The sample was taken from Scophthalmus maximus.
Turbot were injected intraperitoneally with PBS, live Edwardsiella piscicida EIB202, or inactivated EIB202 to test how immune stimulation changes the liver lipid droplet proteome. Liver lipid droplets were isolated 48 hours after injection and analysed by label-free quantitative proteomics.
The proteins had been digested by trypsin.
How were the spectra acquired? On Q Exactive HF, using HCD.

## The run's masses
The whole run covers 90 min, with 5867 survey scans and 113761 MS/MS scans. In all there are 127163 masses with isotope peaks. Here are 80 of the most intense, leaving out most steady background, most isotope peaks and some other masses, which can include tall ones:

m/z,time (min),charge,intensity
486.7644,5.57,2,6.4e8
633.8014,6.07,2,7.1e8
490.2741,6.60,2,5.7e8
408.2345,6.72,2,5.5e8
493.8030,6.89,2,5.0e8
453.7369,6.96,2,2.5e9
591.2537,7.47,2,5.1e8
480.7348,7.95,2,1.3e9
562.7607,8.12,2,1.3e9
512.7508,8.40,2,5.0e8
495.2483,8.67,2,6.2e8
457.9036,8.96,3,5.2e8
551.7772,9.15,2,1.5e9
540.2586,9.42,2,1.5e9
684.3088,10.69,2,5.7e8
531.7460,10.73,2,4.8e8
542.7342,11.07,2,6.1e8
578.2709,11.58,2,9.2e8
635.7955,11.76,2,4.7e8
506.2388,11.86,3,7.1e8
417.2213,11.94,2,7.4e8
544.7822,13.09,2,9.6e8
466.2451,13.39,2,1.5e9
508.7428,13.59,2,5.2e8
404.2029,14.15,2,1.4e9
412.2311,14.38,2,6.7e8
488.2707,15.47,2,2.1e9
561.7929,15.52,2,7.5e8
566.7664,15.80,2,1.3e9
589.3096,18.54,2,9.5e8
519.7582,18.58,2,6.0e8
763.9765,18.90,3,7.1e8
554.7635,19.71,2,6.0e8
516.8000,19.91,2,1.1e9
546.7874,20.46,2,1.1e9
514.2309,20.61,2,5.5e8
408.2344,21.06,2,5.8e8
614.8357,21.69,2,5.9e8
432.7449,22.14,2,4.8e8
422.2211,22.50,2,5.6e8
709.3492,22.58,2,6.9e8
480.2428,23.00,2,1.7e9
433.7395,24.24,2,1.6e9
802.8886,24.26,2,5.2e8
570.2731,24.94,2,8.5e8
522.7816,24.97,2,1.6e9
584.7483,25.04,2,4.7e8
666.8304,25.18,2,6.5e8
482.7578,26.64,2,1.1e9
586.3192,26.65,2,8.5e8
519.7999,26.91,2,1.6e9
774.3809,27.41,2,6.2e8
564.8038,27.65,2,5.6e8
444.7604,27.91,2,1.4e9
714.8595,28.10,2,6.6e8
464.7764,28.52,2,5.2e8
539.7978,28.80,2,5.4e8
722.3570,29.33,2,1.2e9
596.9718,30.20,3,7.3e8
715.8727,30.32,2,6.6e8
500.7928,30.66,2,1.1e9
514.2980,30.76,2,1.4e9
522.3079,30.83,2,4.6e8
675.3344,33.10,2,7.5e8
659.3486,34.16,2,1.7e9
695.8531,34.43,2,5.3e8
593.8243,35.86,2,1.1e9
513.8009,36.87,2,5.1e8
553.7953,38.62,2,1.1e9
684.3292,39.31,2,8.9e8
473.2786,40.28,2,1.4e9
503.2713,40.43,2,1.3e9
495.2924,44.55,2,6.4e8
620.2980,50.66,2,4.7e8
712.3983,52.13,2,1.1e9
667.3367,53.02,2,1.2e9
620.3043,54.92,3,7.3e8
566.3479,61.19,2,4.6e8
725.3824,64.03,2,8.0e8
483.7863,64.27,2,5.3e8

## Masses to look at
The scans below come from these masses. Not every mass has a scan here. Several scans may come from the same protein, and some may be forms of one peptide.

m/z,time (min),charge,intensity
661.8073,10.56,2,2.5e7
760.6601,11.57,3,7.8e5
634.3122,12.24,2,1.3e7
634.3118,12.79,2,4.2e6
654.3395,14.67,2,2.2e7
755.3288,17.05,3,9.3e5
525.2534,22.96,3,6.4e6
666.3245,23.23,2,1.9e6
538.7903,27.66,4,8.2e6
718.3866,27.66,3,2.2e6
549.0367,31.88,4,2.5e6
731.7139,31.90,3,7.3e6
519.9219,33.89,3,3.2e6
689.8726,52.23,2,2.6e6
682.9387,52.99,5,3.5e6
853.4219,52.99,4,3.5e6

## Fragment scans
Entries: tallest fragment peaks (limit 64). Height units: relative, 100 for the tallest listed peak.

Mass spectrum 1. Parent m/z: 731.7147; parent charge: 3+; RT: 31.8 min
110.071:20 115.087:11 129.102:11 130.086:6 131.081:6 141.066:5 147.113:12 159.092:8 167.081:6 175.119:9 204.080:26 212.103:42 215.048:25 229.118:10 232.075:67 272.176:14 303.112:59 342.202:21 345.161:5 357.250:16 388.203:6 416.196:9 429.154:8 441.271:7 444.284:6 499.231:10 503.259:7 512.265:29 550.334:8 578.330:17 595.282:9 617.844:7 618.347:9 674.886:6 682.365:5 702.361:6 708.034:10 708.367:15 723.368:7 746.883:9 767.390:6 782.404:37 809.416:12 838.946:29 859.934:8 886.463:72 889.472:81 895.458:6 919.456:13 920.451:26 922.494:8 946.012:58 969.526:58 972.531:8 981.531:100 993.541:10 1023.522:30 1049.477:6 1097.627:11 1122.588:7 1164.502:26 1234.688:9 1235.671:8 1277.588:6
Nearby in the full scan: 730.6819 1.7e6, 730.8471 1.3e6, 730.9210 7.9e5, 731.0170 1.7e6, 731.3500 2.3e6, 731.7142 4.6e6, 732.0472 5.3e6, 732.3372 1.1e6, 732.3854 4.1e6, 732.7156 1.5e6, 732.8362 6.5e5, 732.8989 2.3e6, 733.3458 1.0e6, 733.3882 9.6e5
Identified fragments: 110.071 = immonium H, 129.102 = y(1)-H2O+, 130.086 = y(1)-NH3+, 147.113 = y(1)+, 204.080 = a(2)+, 232.075 = b(2)+, 303.112 = b(3)+, 345.161 = internal-C[Carbamidomethyl]AL, 357.250 = y(3)+, 388.203 = a(4)+, 416.196 = b(4)+, 444.284 = y(4)+, 499.231 = b(5)-H2O+, 617.844 = y(11)++, 618.347 = y(11)++ isotope, 682.365 = y(12)++, 708.034 = y(19)+++, 708.367 = y(19)+++ isotope, 746.883 = y(13)++, 782.404 = y(14)++, 838.946 = y(15)++, 889.472 = y(16)++, 946.012 = y(17)++, 969.526 = y(9)+, 972.531 = y(18)-H2O++, 981.531 = y(18)++, 1097.627 = y(10)+, 1234.688 = y(11)+
Candidates, best first:
1) AC[Carbamidomethyl]ALTIAEEHKPGEELSPLK (firm, 99%)
Likely interfering peptide: DLLVHPVTEEGVR, charge 2, m/z 732.40; its peaks: 175.119 = y(1)+, 229.118 = b(2)+, 342.202 = b(3)+, 441.271 = b(4)+, 578.330 = b(5)+, 886.463 = y(8)+, 1023.522 = y(9)+, 1122.588 = y(10)+, 1235.671 = y(11)+

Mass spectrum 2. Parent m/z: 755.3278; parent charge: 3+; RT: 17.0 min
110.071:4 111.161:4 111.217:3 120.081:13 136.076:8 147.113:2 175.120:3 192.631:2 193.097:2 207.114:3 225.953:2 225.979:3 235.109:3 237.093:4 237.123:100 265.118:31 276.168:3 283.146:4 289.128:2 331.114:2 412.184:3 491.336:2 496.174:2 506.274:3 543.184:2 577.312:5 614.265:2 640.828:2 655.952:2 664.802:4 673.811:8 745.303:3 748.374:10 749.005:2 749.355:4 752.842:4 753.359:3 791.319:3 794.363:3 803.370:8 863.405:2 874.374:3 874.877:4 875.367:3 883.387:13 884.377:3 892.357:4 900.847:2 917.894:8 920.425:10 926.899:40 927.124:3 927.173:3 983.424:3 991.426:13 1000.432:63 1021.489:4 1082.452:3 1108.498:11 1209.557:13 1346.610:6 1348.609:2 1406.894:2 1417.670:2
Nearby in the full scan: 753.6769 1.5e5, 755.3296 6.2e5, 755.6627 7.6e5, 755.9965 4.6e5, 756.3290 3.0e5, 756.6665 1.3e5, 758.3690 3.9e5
Identified fragments: 110.071 = immonium H, 120.081 = immonium F, 136.076 = immonium Y, 175.120 = y(1)+, 207.114 = internal-FS-CO, 235.109 = internal-FS, 237.123 = a(2)+, 265.118 = b(2)+, 276.168 = y(2)+, 412.184 = b(3)+, 506.274 = y(4)+, 577.312 = y(5)+, 664.802 = y(13)-H2O++, 673.811 = y(13)++, 748.374 = y(7)+, 752.842 = y(15)++, 794.363 = y(16)-H2O++, 803.370 = y(16)++, 863.405 = y(8)+, 874.374 = y(17)-H2O++, 874.877 = y(17)-NH3++, 883.387 = y(17)++, 917.894 = y(18)-H2O++, 920.425 = y(9)+, 926.899 = y(18)++, 991.426 = y(19)-H2O++, 1000.432 = y(19)++, 1021.489 = y(10)+, 1108.498 = y(11)+, 1209.557 = y(12)+, 1346.610 = y(13)+, 1417.670 = y(14)+
Candidates, best first:
1) TYFSC[Carbamidomethyl]TSAHTSTGDGNAMVTR (firm, 99%)

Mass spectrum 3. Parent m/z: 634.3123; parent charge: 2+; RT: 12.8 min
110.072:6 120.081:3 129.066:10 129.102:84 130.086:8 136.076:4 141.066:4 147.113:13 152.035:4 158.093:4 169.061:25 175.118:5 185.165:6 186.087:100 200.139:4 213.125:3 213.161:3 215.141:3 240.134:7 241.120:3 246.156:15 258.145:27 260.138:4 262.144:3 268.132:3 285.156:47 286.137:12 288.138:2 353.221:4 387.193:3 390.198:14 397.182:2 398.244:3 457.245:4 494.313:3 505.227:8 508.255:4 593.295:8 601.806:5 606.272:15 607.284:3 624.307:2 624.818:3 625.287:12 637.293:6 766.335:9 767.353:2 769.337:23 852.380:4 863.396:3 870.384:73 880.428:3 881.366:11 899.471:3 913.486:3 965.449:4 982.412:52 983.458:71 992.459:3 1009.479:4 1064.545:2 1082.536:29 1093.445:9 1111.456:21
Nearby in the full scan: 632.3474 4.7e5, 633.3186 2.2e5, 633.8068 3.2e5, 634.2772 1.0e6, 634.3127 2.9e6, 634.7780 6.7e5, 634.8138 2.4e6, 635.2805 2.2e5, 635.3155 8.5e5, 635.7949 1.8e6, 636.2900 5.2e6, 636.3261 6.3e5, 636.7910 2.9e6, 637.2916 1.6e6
Identified fragments: 129.066 = internal-GA, 129.102 = y(1)-H2O+, 130.086 = y(1)-NH3+, 136.076 = immonium Y, 147.113 = y(1)+, 158.093 = a(2)+, 169.061 = b(2)-NH3+, 185.165 = internal-VI-CO, 186.087 = b(2)+, 213.161 = internal-VI, 215.141 = internal-IT, 268.132 = b(3)-NH3+, 285.156 = b(3)+, 390.198 = y(4)+, 398.244 = b(4)+, 505.227 = y(5)+, 606.272 = y(6)+, 769.337 = y(7)+, 852.380 = y(8)-H2O+, 870.384 = y(8)+, 965.449 = y(9)-H2O+, 1082.536 = y(10)+
Candidates, best first:
1) GQVITYTN[Deamidated]GADK (firm, 99%)

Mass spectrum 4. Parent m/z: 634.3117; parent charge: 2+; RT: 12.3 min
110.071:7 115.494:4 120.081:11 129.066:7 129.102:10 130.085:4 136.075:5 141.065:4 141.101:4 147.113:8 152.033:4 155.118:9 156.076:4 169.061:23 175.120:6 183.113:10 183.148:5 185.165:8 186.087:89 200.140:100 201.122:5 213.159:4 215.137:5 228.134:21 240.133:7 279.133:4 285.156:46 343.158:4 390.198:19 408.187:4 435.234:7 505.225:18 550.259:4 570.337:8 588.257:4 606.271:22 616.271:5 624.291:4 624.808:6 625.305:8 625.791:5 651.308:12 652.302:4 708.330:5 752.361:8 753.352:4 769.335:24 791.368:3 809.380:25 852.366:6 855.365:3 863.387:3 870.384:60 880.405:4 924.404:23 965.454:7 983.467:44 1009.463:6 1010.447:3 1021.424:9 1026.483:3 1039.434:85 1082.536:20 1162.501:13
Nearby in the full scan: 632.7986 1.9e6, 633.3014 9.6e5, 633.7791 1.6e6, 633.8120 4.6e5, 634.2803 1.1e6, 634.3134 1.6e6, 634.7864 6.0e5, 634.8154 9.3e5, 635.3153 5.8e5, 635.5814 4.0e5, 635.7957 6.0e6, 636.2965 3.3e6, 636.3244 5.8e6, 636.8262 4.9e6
The same precursor as scan 3 and at about the same time. Recurring here: that scan's b(3)+, y(1)+, y(4)+, y(5)+, y(6)+, y(7)+, y(8)+ and y(10)+.
Identified fragments: 129.066 = internal-GA, 129.102 = y(1)-H2O+, 130.085 = y(1)-NH3+, 136.075 = immonium Y, 147.113 = y(1)+, 169.061 = b(2)-NH3+, 185.165 = internal-VI-CO, 186.087 = b(2)+, 200.140 = internal-QV-CO, 213.159 = internal-VI, 215.137 = internal-IT, 228.134 = internal-QV, 285.156 = b(3)+, 390.198 = y(4)+, 505.225 = y(5)+, 588.257 = y(6)-H2O+, 606.271 = y(6)+, 625.305 = precursor-H2O++, 769.335 = y(7)+, 852.366 = y(8)-H2O+, 870.384 = y(8)+, 965.454 = y(9)-H2O+, 983.467 = y(9)+, 1082.536 = y(10)+
Candidates, best first:
1) GQVITYTN[Deamidated]GADK (firm, 99%)

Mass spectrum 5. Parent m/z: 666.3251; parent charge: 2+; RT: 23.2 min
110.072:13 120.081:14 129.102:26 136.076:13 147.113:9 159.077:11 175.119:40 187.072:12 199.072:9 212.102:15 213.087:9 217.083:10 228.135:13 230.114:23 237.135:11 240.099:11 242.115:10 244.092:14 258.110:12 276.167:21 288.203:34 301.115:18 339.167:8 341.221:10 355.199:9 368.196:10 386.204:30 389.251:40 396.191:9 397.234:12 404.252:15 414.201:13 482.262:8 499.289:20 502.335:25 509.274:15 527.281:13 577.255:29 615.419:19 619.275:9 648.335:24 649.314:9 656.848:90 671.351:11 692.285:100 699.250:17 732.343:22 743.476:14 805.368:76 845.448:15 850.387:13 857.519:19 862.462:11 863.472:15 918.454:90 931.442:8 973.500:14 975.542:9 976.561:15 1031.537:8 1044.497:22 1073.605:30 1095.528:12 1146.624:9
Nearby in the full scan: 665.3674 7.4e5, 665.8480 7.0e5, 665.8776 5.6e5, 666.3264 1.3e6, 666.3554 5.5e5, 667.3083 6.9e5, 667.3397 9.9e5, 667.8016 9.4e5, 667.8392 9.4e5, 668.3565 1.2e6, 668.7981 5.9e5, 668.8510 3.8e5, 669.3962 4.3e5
Identified fragments: 159.077 = a(2)+, 175.119 = y(1)+, 187.072 = b(2)+, 228.135 = internal-GGI, 244.092 = b(3)+, 301.115 = b(4)+, 341.221 = internal-GGIL, 386.204 = a(5)+, 396.191 = b(5)-H2O+, 414.201 = b(5)+, 499.289 = a(6)+, 509.274 = b(6)-H2O+, 527.281 = b(6)+, 577.255 = y(5)+, 692.285 = y(6)+, 805.368 = y(7)+, 918.454 = y(8)+, 1031.537 = y(9)+
Candidates, best first:
1) GEGGILIN[Deamidated]SEGER (firm, 99%)

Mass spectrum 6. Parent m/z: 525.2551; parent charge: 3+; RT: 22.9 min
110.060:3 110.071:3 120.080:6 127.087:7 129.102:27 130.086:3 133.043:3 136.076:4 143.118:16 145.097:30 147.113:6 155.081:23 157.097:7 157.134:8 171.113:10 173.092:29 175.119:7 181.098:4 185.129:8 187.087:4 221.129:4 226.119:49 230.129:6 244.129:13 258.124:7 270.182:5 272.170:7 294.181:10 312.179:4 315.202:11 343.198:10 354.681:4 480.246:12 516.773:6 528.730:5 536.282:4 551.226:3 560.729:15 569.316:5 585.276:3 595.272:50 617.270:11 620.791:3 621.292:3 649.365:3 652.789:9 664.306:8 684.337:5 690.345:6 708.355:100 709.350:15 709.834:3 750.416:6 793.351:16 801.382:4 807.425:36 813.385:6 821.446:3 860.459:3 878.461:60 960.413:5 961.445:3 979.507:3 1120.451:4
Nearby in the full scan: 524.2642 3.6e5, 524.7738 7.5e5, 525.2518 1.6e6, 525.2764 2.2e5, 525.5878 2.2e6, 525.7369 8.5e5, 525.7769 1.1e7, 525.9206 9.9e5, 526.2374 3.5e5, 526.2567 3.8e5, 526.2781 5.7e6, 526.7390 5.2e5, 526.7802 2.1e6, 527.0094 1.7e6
Identified fragments: 110.071 = immonium H, 129.102 = a(2)+, 133.043 = immonium C(cam), 157.097 = b(2)+, 175.119 = y(1)+, 270.182 = b(3)+, 312.179 = y(2)+, 528.730 = y(9)-CH4SO++, 560.729 = y(9)++, 569.316 = y(5)+, 585.276 = y(10)-CH4SO++, 617.270 = y(10)++, 620.791 = y(11)-CH4SO++, 621.292 = y(11)-CH4SO++ isotope, 652.789 = y(11)++, 684.337 = y(6)+, 813.385 = y(7)+, 960.413 = y(8)+, 1120.451 = y(9)+
Candidates, best first:
1) GVIALC[Carbamidomethyl]M[Oxidation]EDGSIHR (good, 90%)

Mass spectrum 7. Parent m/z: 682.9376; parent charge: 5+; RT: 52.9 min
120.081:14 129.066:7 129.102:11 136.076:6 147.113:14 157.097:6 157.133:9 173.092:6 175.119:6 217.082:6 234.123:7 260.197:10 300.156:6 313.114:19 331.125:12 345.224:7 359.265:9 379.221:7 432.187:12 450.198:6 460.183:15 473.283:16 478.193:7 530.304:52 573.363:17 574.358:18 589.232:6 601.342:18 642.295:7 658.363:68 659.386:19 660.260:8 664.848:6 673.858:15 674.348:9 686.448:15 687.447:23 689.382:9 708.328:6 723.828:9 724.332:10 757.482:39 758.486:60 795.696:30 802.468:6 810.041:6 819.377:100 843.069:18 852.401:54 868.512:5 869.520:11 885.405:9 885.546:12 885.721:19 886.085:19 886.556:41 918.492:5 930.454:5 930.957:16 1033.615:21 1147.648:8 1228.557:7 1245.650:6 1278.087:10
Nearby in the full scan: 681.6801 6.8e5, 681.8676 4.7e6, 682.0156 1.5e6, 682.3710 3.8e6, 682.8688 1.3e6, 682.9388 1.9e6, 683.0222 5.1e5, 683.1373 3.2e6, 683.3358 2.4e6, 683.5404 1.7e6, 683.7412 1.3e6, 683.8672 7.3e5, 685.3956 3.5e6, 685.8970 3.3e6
Identified fragments: 120.081 = immonium F, 129.066 = internal-GA, 129.102 = internal-VG-CO, 136.076 = immonium Y, 157.097 = internal-VG, 175.119 = y(1)+, 345.224 = y(3)+, 379.221 = y(9)++, 473.283 = y(5)+, 530.304 = y(6)+, 601.342 = y(7)+, 642.295 = b(12)++, 658.363 = y(8)+, 708.328 = b(19)+++, 723.828 = b(13)++, 724.332 = b(13)++ isotope, 795.696 = b(21)+++, 819.377 = b(22)+++, 852.401 = b(23)+++, 1228.557 = b(22)++, 1278.087 = b(23)++
Candidates, best first:
1) KDANVSDDISTHYPVVDHEFDAVVVGAGGAGLR (good, 90%)
Likely interfering peptide: ESNFQAIDVVLK, charge 2, m/z 681.87; its peaks: 147.113 = y(1)+, 217.082 = b(2)+, 260.197 = y(2)+, 331.125 = b(3)+, 359.265 = y(3)+, 478.193 = b(4)+, 573.363 = y(5)+, 686.448 = y(6)+, 757.482 = y(7)+, 885.546 = y(8)+

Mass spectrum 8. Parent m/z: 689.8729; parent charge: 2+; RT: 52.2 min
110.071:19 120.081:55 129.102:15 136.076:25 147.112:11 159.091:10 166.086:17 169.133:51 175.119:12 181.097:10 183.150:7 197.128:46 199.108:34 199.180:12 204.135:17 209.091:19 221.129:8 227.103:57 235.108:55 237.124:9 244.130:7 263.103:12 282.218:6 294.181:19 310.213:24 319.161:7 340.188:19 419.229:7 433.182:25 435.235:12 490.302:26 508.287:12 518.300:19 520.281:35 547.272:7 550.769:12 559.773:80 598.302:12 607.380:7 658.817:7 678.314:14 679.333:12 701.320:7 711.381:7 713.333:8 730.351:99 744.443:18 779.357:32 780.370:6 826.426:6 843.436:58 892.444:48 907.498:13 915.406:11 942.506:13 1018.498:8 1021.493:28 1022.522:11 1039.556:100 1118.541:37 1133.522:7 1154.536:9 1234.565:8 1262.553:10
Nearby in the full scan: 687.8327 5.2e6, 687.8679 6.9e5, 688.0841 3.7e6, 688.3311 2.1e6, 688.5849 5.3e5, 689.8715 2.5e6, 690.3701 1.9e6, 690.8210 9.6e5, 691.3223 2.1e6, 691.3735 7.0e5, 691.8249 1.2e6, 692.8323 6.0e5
Identified fragments: 110.071 = immonium H, 136.076 = immonium Y, 199.108 = a(2)+, 209.091 = b(2)-H2O+, 227.103 = b(2)+, 310.213 = internal-IPV, 340.188 = b(3)+, 419.229 = b(4)-H2O+, 433.182 = y(3)+, 435.235 = internal-PTVH, 518.300 = b(5)-H2O+, 520.281 = y(9)++, 598.302 = internal-PTVHY, 607.380 = internal-PVLPTV, 730.351 = y(6)+, 843.436 = y(7)+, 942.506 = y(8)+, 1022.522 = y(9)-NH3+, 1039.556 = y(9)+
Candidates, best first:
1) EPIPVLPTVHYN (firm, 99%)

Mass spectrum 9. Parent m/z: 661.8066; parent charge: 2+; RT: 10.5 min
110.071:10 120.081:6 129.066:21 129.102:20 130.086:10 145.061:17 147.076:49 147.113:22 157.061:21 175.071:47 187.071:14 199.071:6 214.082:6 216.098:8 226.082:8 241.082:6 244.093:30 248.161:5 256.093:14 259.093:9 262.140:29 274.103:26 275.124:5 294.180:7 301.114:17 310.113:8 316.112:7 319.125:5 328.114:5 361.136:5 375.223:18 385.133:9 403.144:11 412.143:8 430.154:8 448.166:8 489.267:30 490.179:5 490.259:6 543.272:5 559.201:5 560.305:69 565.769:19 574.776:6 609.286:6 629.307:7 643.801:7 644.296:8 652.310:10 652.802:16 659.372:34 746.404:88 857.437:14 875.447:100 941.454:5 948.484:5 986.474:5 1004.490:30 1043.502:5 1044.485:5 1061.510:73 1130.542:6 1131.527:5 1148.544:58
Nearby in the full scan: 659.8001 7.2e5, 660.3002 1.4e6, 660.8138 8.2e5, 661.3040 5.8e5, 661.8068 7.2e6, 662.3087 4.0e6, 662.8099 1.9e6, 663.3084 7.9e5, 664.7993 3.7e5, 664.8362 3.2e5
Identified fragments: 129.102 = y(1)-H2O+, 130.086 = y(1)-NH3+, 145.061 = internal-SG, 147.076 = a(2)+, 147.113 = y(1)+, 157.061 = b(2)-H2O+, 175.071 = b(2)+, 187.071 = internal-GE, 241.082 = internal-EE-H2O, 244.093 = b(3)-H2O+, 256.093 = internal-SGE-H2O, 259.093 = internal-EE, 262.140 = y(2)+, 274.103 = internal-SGE, 301.114 = b(4)-H2O+, 316.112 = internal-GEE, 319.125 = b(4)+, 361.136 = internal-SSGE, 375.223 = y(3)+, 403.144 = internal-SGEE, 430.154 = b(5)-H2O+, 448.166 = b(5)+, 489.267 = y(4)+, 543.272 = y(5)-NH3+, 559.201 = b(6)-H2O+, 560.305 = y(5)+, 565.769 = y(11)-H2O++, 574.776 = y(11)++, 609.286 = y(12)-H2O++, 652.802 = precursor-H2O++, 659.372 = y(6)+, 746.404 = y(7)+, 857.437 = y(8)-H2O+, 875.447 = y(8)+, 986.474 = y(9)-H2O+, 1004.490 = y(9)+, 1043.502 = y(10)-H2O+, 1044.485 = y(10)-NH3+, 1061.510 = y(10)+, 1130.542 = y(11)-H2O+, 1131.527 = y(11)-NH3+, 1148.544 = y(11)+
Candidates, best first:
1) SSSGEESVANLDK (firm, 99%)

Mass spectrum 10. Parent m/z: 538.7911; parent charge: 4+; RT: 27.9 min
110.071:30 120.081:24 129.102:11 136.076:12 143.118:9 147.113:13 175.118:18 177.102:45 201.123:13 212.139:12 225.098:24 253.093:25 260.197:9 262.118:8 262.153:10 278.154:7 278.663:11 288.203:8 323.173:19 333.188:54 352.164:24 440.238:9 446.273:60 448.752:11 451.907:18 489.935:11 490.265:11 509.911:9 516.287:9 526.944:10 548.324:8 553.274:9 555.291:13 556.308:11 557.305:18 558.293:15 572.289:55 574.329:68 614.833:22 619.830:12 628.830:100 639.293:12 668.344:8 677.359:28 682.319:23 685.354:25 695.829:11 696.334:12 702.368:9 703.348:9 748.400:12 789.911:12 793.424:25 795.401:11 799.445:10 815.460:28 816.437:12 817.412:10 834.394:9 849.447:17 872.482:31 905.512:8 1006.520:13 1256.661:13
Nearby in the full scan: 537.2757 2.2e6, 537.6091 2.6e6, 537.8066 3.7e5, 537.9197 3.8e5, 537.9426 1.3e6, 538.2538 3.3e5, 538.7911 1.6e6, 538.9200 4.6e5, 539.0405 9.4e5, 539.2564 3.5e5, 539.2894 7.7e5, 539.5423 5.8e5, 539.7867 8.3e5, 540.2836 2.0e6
Identified fragments: 110.071 = immonium H, 136.076 = immonium Y, 175.118 = y(1)+, 225.098 = a(2)+, 253.093 = b(2)+, 262.153 = y(2)+, 278.663 = y(5)-H2O++, 323.173 = internal-PPQ, 333.188 = y(3)+, 352.164 = b(3)+, 440.238 = y(8)-NH3++, 446.273 = y(4)+, 448.752 = y(8)++, 451.907 = b(11)+++, 526.944 = b(13)+++, 557.305 = y(5)-NH3+, 572.289 = b(9)++, 574.329 = y(5)+, 619.830 = b(10)-H2O++, 628.830 = b(10)++, 668.344 = b(11)-H2O++, 677.359 = b(11)++, 789.911 = b(13)++, 799.445 = y(7)+, 1006.520 = b(8)+, 1256.661 = b(10)+
Candidates, best first:
1) DHVYLQLHHLPPQQLASR (firm, 99%)

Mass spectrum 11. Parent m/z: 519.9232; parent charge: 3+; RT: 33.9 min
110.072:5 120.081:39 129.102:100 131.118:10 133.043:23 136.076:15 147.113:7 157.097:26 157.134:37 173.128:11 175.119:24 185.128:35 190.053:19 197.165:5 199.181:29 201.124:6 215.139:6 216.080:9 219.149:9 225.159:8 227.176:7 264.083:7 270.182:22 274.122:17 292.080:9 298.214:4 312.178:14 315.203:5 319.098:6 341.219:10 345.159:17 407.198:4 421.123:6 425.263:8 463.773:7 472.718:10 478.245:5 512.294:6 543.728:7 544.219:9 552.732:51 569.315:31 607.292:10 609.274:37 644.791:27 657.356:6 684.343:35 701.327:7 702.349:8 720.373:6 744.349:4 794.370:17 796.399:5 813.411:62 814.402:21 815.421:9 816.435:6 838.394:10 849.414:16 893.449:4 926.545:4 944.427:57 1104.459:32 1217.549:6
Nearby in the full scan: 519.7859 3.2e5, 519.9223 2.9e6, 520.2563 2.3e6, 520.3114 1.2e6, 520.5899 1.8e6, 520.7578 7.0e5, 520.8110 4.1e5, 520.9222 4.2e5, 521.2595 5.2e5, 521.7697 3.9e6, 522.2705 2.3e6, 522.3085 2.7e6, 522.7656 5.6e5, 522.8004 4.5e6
Against scan 6, the neutral mass is about 16.00 Da lighter. Recurring here: that scan's b(2)+, b(3)+, y(1)+, y(2)+, y(5)+ and y(6)+. Shifted by that mass, divided by the ion's charge: scan 6's y(8)+ to 944.427, y(9)+ to 1104.459, y(9)++ to 552.732, y(10)++ to 609.274, y(11)++ to 644.791.
Identified fragments: 110.072 = immonium H, 129.102 = a(2)+, 133.043 = immonium C(cam), 157.097 = b(2)+, 157.134 = internal-IA-CO, 173.128 = internal-SI-CO, 175.119 = y(1)+, 185.128 = internal-IA, 201.124 = internal-SI, 264.083 = internal-C[Carbamidomethyl]M-CO, 270.182 = b(3)+, 274.122 = internal-LC[Carbamidomethyl], 292.080 = internal-C[Carbamidomethyl]M, 298.214 = internal-IAL, 312.178 = y(2)+, 341.219 = b(4)+, 345.159 = internal-ALC[Carbamidomethyl], 407.198 = y(7)++, 421.123 = internal-C[Carbamidomethyl]ME, 425.263 = y(3)+, 472.718 = y(8)++, 512.294 = y(4)+, 543.728 = y(9)-H2O++, 544.219 = y(9)-NH3++, 552.732 = y(9)++, 569.315 = y(5)+, 609.274 = y(10)++, 644.791 = y(11)++, 684.343 = y(6)+, 944.427 = y(8)+, 1104.459 = y(9)+, 1217.549 = y(10)+
Candidates, best first:
1) GVIALC[Carbamidomethyl]MEDGSIHR (firm, 99%)

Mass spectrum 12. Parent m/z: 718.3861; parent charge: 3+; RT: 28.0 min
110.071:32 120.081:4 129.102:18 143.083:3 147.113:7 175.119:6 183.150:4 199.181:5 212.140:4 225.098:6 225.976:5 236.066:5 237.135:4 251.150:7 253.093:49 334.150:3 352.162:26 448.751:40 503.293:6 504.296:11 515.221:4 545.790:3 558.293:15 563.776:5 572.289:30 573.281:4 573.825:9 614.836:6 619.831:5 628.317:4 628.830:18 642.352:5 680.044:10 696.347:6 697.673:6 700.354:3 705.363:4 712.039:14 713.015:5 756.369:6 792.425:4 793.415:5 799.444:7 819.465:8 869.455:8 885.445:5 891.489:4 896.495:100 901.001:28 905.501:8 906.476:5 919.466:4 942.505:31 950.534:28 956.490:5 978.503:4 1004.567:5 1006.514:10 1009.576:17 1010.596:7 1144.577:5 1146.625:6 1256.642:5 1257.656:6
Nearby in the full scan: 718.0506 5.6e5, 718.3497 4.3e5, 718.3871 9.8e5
Identified fragments: 110.071 = immonium H, 175.119 = y(1)+, 225.098 = a(2)+, 237.135 = internal-HV, 251.150 = internal-LH, 253.093 = b(2)+, 334.150 = b(3)-H2O+, 352.162 = b(3)+, 448.751 = y(8)++, 515.221 = b(4)+, 563.776 = b(9)-NH3++, 572.289 = b(9)++, 573.825 = y(10)++, 619.831 = b(10)-H2O++, 628.317 = b(5)+, 628.830 = b(10)++, 642.352 = y(11)++, 712.039 = precursor-H2O+++, 756.369 = b(6)+, 799.444 = y(7)+, 819.465 = y(14)++, 869.455 = b(7)+, 896.495 = y(8)+, 901.001 = y(15)++, 950.534 = y(16)++, 1006.514 = b(8)+, 1009.576 = y(9)+, 1146.625 = y(10)+, 1256.642 = b(10)+, 1257.656 = b(10)+ isotope
Candidates, best first:
1) DHVYLQLHHLPPQQLASR with an M+1 precursor (firm, 99%)

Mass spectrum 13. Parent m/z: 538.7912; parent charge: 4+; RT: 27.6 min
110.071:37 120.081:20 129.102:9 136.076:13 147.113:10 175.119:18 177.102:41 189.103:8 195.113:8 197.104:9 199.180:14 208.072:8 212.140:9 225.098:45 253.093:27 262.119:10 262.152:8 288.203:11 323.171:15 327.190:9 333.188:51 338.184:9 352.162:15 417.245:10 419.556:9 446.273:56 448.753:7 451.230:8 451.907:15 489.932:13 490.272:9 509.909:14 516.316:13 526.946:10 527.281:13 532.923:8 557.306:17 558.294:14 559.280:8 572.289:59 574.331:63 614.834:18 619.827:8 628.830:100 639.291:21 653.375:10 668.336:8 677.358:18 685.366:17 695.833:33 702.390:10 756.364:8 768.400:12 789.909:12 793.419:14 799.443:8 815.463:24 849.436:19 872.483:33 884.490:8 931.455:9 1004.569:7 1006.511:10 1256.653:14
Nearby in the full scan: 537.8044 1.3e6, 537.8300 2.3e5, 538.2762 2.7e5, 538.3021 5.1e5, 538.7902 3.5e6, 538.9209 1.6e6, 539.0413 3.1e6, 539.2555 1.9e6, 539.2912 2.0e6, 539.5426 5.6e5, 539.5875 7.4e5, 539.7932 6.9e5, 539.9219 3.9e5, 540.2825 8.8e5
Same precursor as scan 10 and at about the same time. The peaks in common include scan 10's b(13)+++, y(1)+, y(2)+, y(3)+, y(4)+, y(5)+, y(7)+ and y(8)++.
Identified fragments: 110.071 = immonium H, 136.076 = immonium Y, 175.119 = y(1)+, 195.113 = internal-PP, 225.098 = a(2)+, 253.093 = b(2)+, 262.152 = y(2)+, 323.171 = internal-PPQ, 333.188 = y(3)+, 352.162 = b(3)+, 419.556 = b(10)+++, 446.273 = y(4)+, 448.753 = y(8)++, 451.230 = internal-PPQQ, 451.907 = b(11)+++, 526.946 = b(13)+++, 527.281 = b(13)+++ isotope, 557.306 = y(5)-NH3+, 572.289 = b(9)++, 574.331 = y(5)+, 619.827 = b(10)-H2O++, 628.830 = b(10)++, 677.358 = b(11)++, 685.366 = y(6)-NH3+, 702.390 = y(6)+, 756.364 = b(6)+, 789.909 = b(13)++, 799.443 = y(7)+, 1006.511 = b(8)+, 1256.653 = b(10)+
Candidates, best first:
1) DHVYLQLHHLPPQQLASR (firm, 99%)
Likely interfering peptide: SHLC[Carbamidomethyl]WYDHVEIR, charge 3, m/z 538.92; its peaks: 288.203 = y(2)+, 338.184 = b(3)+, 417.245 = y(3)+, 516.316 = y(4)+, 653.375 = y(5)+, 768.400 = y(6)+

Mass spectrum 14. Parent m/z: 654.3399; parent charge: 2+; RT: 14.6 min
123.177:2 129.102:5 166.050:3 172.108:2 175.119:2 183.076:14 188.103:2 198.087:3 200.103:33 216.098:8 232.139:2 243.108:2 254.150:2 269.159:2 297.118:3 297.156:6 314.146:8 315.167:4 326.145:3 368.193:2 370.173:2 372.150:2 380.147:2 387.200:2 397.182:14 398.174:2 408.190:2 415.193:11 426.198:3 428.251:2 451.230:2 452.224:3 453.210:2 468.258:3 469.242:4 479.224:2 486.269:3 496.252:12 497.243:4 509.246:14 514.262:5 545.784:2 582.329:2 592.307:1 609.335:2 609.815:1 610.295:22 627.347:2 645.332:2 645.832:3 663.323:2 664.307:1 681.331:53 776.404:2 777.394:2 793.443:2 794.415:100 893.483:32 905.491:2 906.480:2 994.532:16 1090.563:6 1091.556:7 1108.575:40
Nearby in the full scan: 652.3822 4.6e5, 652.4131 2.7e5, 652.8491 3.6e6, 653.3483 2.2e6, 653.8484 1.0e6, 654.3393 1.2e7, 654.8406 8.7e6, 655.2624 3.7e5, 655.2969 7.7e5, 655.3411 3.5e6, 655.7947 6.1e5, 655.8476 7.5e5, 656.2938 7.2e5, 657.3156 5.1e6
Identified fragments: 172.108 = a(2)+, 175.119 = y(1)+, 183.076 = b(2)-NH3+, 188.103 = internal-NT-CO, 198.087 = internal-NT-H2O, 200.103 = b(2)+, 216.098 = internal-NT, 232.139 = y(2)+, 243.108 = internal-QN, 297.118 = b(3)-NH3+, 297.156 = internal-NTV-H2O, 314.146 = b(3)+, 315.167 = internal-NTV, 387.200 = a(4)+, 397.182 = b(4)-H2O+, 415.193 = b(4)+, 428.251 = internal-NTVI, 452.224 = y(4)+, 486.269 = a(5)+, 496.252 = b(5)-H2O+, 509.246 = y(5)+, 514.262 = b(5)+, 545.784 = y(11)-H2O++, 609.335 = b(6)-H2O+, 609.815 = y(12)-H2O++, 610.295 = y(6)+, 627.347 = b(6)+, 645.332 = precursor-H2O++, 645.832 = precursor-NH3++, 663.323 = y(7)-H2O+, 664.307 = y(7)-NH3+, 681.331 = y(7)+, 776.404 = y(8)-H2O+, 777.394 = y(8)-NH3+, 794.415 = y(8)+, 893.483 = y(9)+, 994.532 = y(10)+, 1090.563 = y(11)-H2O+, 1091.556 = y(11)-NH3+, 1108.575 = y(11)+
Candidates, best first:
1) AQNTVIATGGYGR (firm, 99%)

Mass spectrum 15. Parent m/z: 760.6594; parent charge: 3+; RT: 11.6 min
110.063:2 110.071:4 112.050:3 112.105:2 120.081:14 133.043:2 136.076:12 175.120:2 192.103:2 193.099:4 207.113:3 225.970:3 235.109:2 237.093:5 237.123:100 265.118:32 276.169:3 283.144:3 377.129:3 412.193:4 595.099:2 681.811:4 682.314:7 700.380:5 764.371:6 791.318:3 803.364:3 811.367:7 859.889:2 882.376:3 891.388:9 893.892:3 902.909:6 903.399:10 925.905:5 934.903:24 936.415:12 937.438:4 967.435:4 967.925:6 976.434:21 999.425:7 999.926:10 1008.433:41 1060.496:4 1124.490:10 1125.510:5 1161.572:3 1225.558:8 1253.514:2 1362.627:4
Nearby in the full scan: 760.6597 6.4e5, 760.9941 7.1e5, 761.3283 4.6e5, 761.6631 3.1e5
Compared with scan 2, the neutral mass is about 15.99 Da heavier. The peaks in common include scan 2's b(2)+, b(3)+, y(1)+ and y(2)+. Moved by the same mass: that scan's y(7)+ to 764.371, y(9)+ to 936.415, y(11)+ to 1124.490, y(12)+ to 1225.558, y(13)+ to 1362.627.
Identified fragments: 110.071 = immonium H, 120.081 = immonium F, 133.043 = immonium C(cam), 136.076 = immonium Y, 175.120 = y(1)+, 207.113 = internal-FS-CO, 235.109 = internal-FS, 237.123 = a(2)+, 265.118 = b(2)+, 276.169 = y(2)+, 412.193 = b(3)+, 681.811 = y(13)++, 682.314 = y(13)++ isotope, 700.380 = y(7)-CH4SO+, 764.371 = y(7)+, 811.367 = y(16)++, 882.376 = y(17)-H2O++, 891.388 = y(17)++, 925.905 = y(18)-H2O++, 934.903 = y(18)++, 936.415 = y(9)+, 976.434 = y(19)-CH4SO++, 999.425 = y(19)-H2O++, 999.926 = y(19)-NH3++, 1008.433 = y(19)++, 1124.490 = y(11)+, 1225.558 = y(12)+, 1362.627 = y(13)+
Candidates, best first:
1) TYFSC[Carbamidomethyl]TSAHTSTGDGNAM[Oxidation]VTR (firm, 99%)

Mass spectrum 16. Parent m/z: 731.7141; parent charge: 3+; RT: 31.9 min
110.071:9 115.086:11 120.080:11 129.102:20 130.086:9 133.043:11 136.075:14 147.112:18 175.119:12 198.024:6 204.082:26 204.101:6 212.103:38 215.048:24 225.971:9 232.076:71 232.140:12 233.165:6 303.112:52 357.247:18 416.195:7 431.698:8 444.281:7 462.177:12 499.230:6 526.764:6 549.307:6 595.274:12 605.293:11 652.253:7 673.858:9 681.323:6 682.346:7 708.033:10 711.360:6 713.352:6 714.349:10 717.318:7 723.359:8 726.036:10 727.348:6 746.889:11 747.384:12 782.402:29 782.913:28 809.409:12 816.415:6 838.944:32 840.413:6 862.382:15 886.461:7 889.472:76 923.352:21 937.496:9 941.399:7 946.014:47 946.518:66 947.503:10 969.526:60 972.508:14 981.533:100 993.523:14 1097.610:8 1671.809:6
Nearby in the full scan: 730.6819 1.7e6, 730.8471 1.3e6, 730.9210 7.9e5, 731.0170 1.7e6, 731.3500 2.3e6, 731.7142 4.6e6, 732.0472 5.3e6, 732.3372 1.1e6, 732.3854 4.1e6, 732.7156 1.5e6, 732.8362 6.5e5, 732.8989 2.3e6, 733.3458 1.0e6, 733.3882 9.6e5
The same precursor as scan 1 and at about the same time. Recurring here: that scan's y(10)+, y(13)++, y(14)++, y(15)++, y(16)++, y(17)++, y(18)++ and y(19)+++.
Identified fragments: 110.071 = immonium H, 129.102 = y(1)-H2O+, 130.086 = y(1)-NH3+, 133.043 = immonium C(cam), 147.112 = y(1)+, 204.082 = a(2)+, 232.076 = b(2)+, 303.112 = b(3)+, 357.247 = y(3)+, 416.195 = b(4)+, 444.281 = y(4)+, 499.230 = b(5)-H2O+, 549.307 = y(10)++, 673.858 = y(12)-NH3++, 681.323 = b(13)-NH3++, 708.033 = y(19)+++, 726.036 = precursor-NH3+++, 746.889 = y(13)++, 782.402 = y(14)++, 838.944 = y(15)++, 889.472 = y(16)++, 937.496 = y(17)-NH3++, 946.014 = y(17)++, 946.518 = y(17)++ isotope, 969.526 = y(9)+, 972.508 = y(18)-H2O++, 981.533 = y(18)++, 1097.610 = y(10)+
Candidates, best first:
1) AC[Carbamidomethyl]ALTIAEEHKPGEELSPLK (firm, 99%)

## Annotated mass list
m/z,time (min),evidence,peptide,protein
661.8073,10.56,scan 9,SSSGEESVANLDK,sdha
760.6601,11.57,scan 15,TYFSC[Carbamidomethyl]TSAHTSTGDGNAM[Oxidation]VTR,sdha
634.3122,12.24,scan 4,GQVITYTN[Deamidated]GADK,sdha
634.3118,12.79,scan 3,GQVITYTN[Deamidated]GADK,sdha
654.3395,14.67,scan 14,AQNTVIATGGYGR,sdha
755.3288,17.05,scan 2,TYFSC[Carbamidomethyl]TSAHTSTGDGNAMVTR,sdha
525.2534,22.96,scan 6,GVIALC[Carbamidomethyl]M[Oxidation]EDGSIHR,sdha
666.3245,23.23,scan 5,GEGGILIN[Deamidated]SEGER,sdha
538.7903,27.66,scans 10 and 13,DHVYLQLHHLPPQQLASR,sdha
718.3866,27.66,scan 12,DHVYLQLHHLPPQQLASR with an M+1 precursor,sdha
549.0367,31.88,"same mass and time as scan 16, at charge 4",AC[Carbamidomethyl]ALTIAEEHKPGEELSPLK,sdha
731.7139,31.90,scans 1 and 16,AC[Carbamidomethyl]ALTIAEEHKPGEELSPLK,sdha
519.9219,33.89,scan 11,GVIALC[Carbamidomethyl]MEDGSIHR,sdha
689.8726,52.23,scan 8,EPIPVLPTVHYN,sdha
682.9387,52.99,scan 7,KDANVSDDISTHYPVVDHEFDAVVVGAGGAGLR,sdha
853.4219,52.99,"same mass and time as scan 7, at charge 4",KDANVSDDISTHYPVVDHEFDAVVVGAGGAGLR,sdha

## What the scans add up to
- Scans 1, 2, 3, 4, 5, 6, 7, 8, 9, 10, 11, 12, 13, 14, 15 and 16: 10 peptides of Succinate dehydrogenase [ubiquinone] flavoprotein subunit, mitochondrial (sdha, A0A8D3BMB4). These scans cover residues 45-77, 235-248, 251-284, 315-327, 364-381, 400-411, 421-432 and 468-500 of its 666 residues.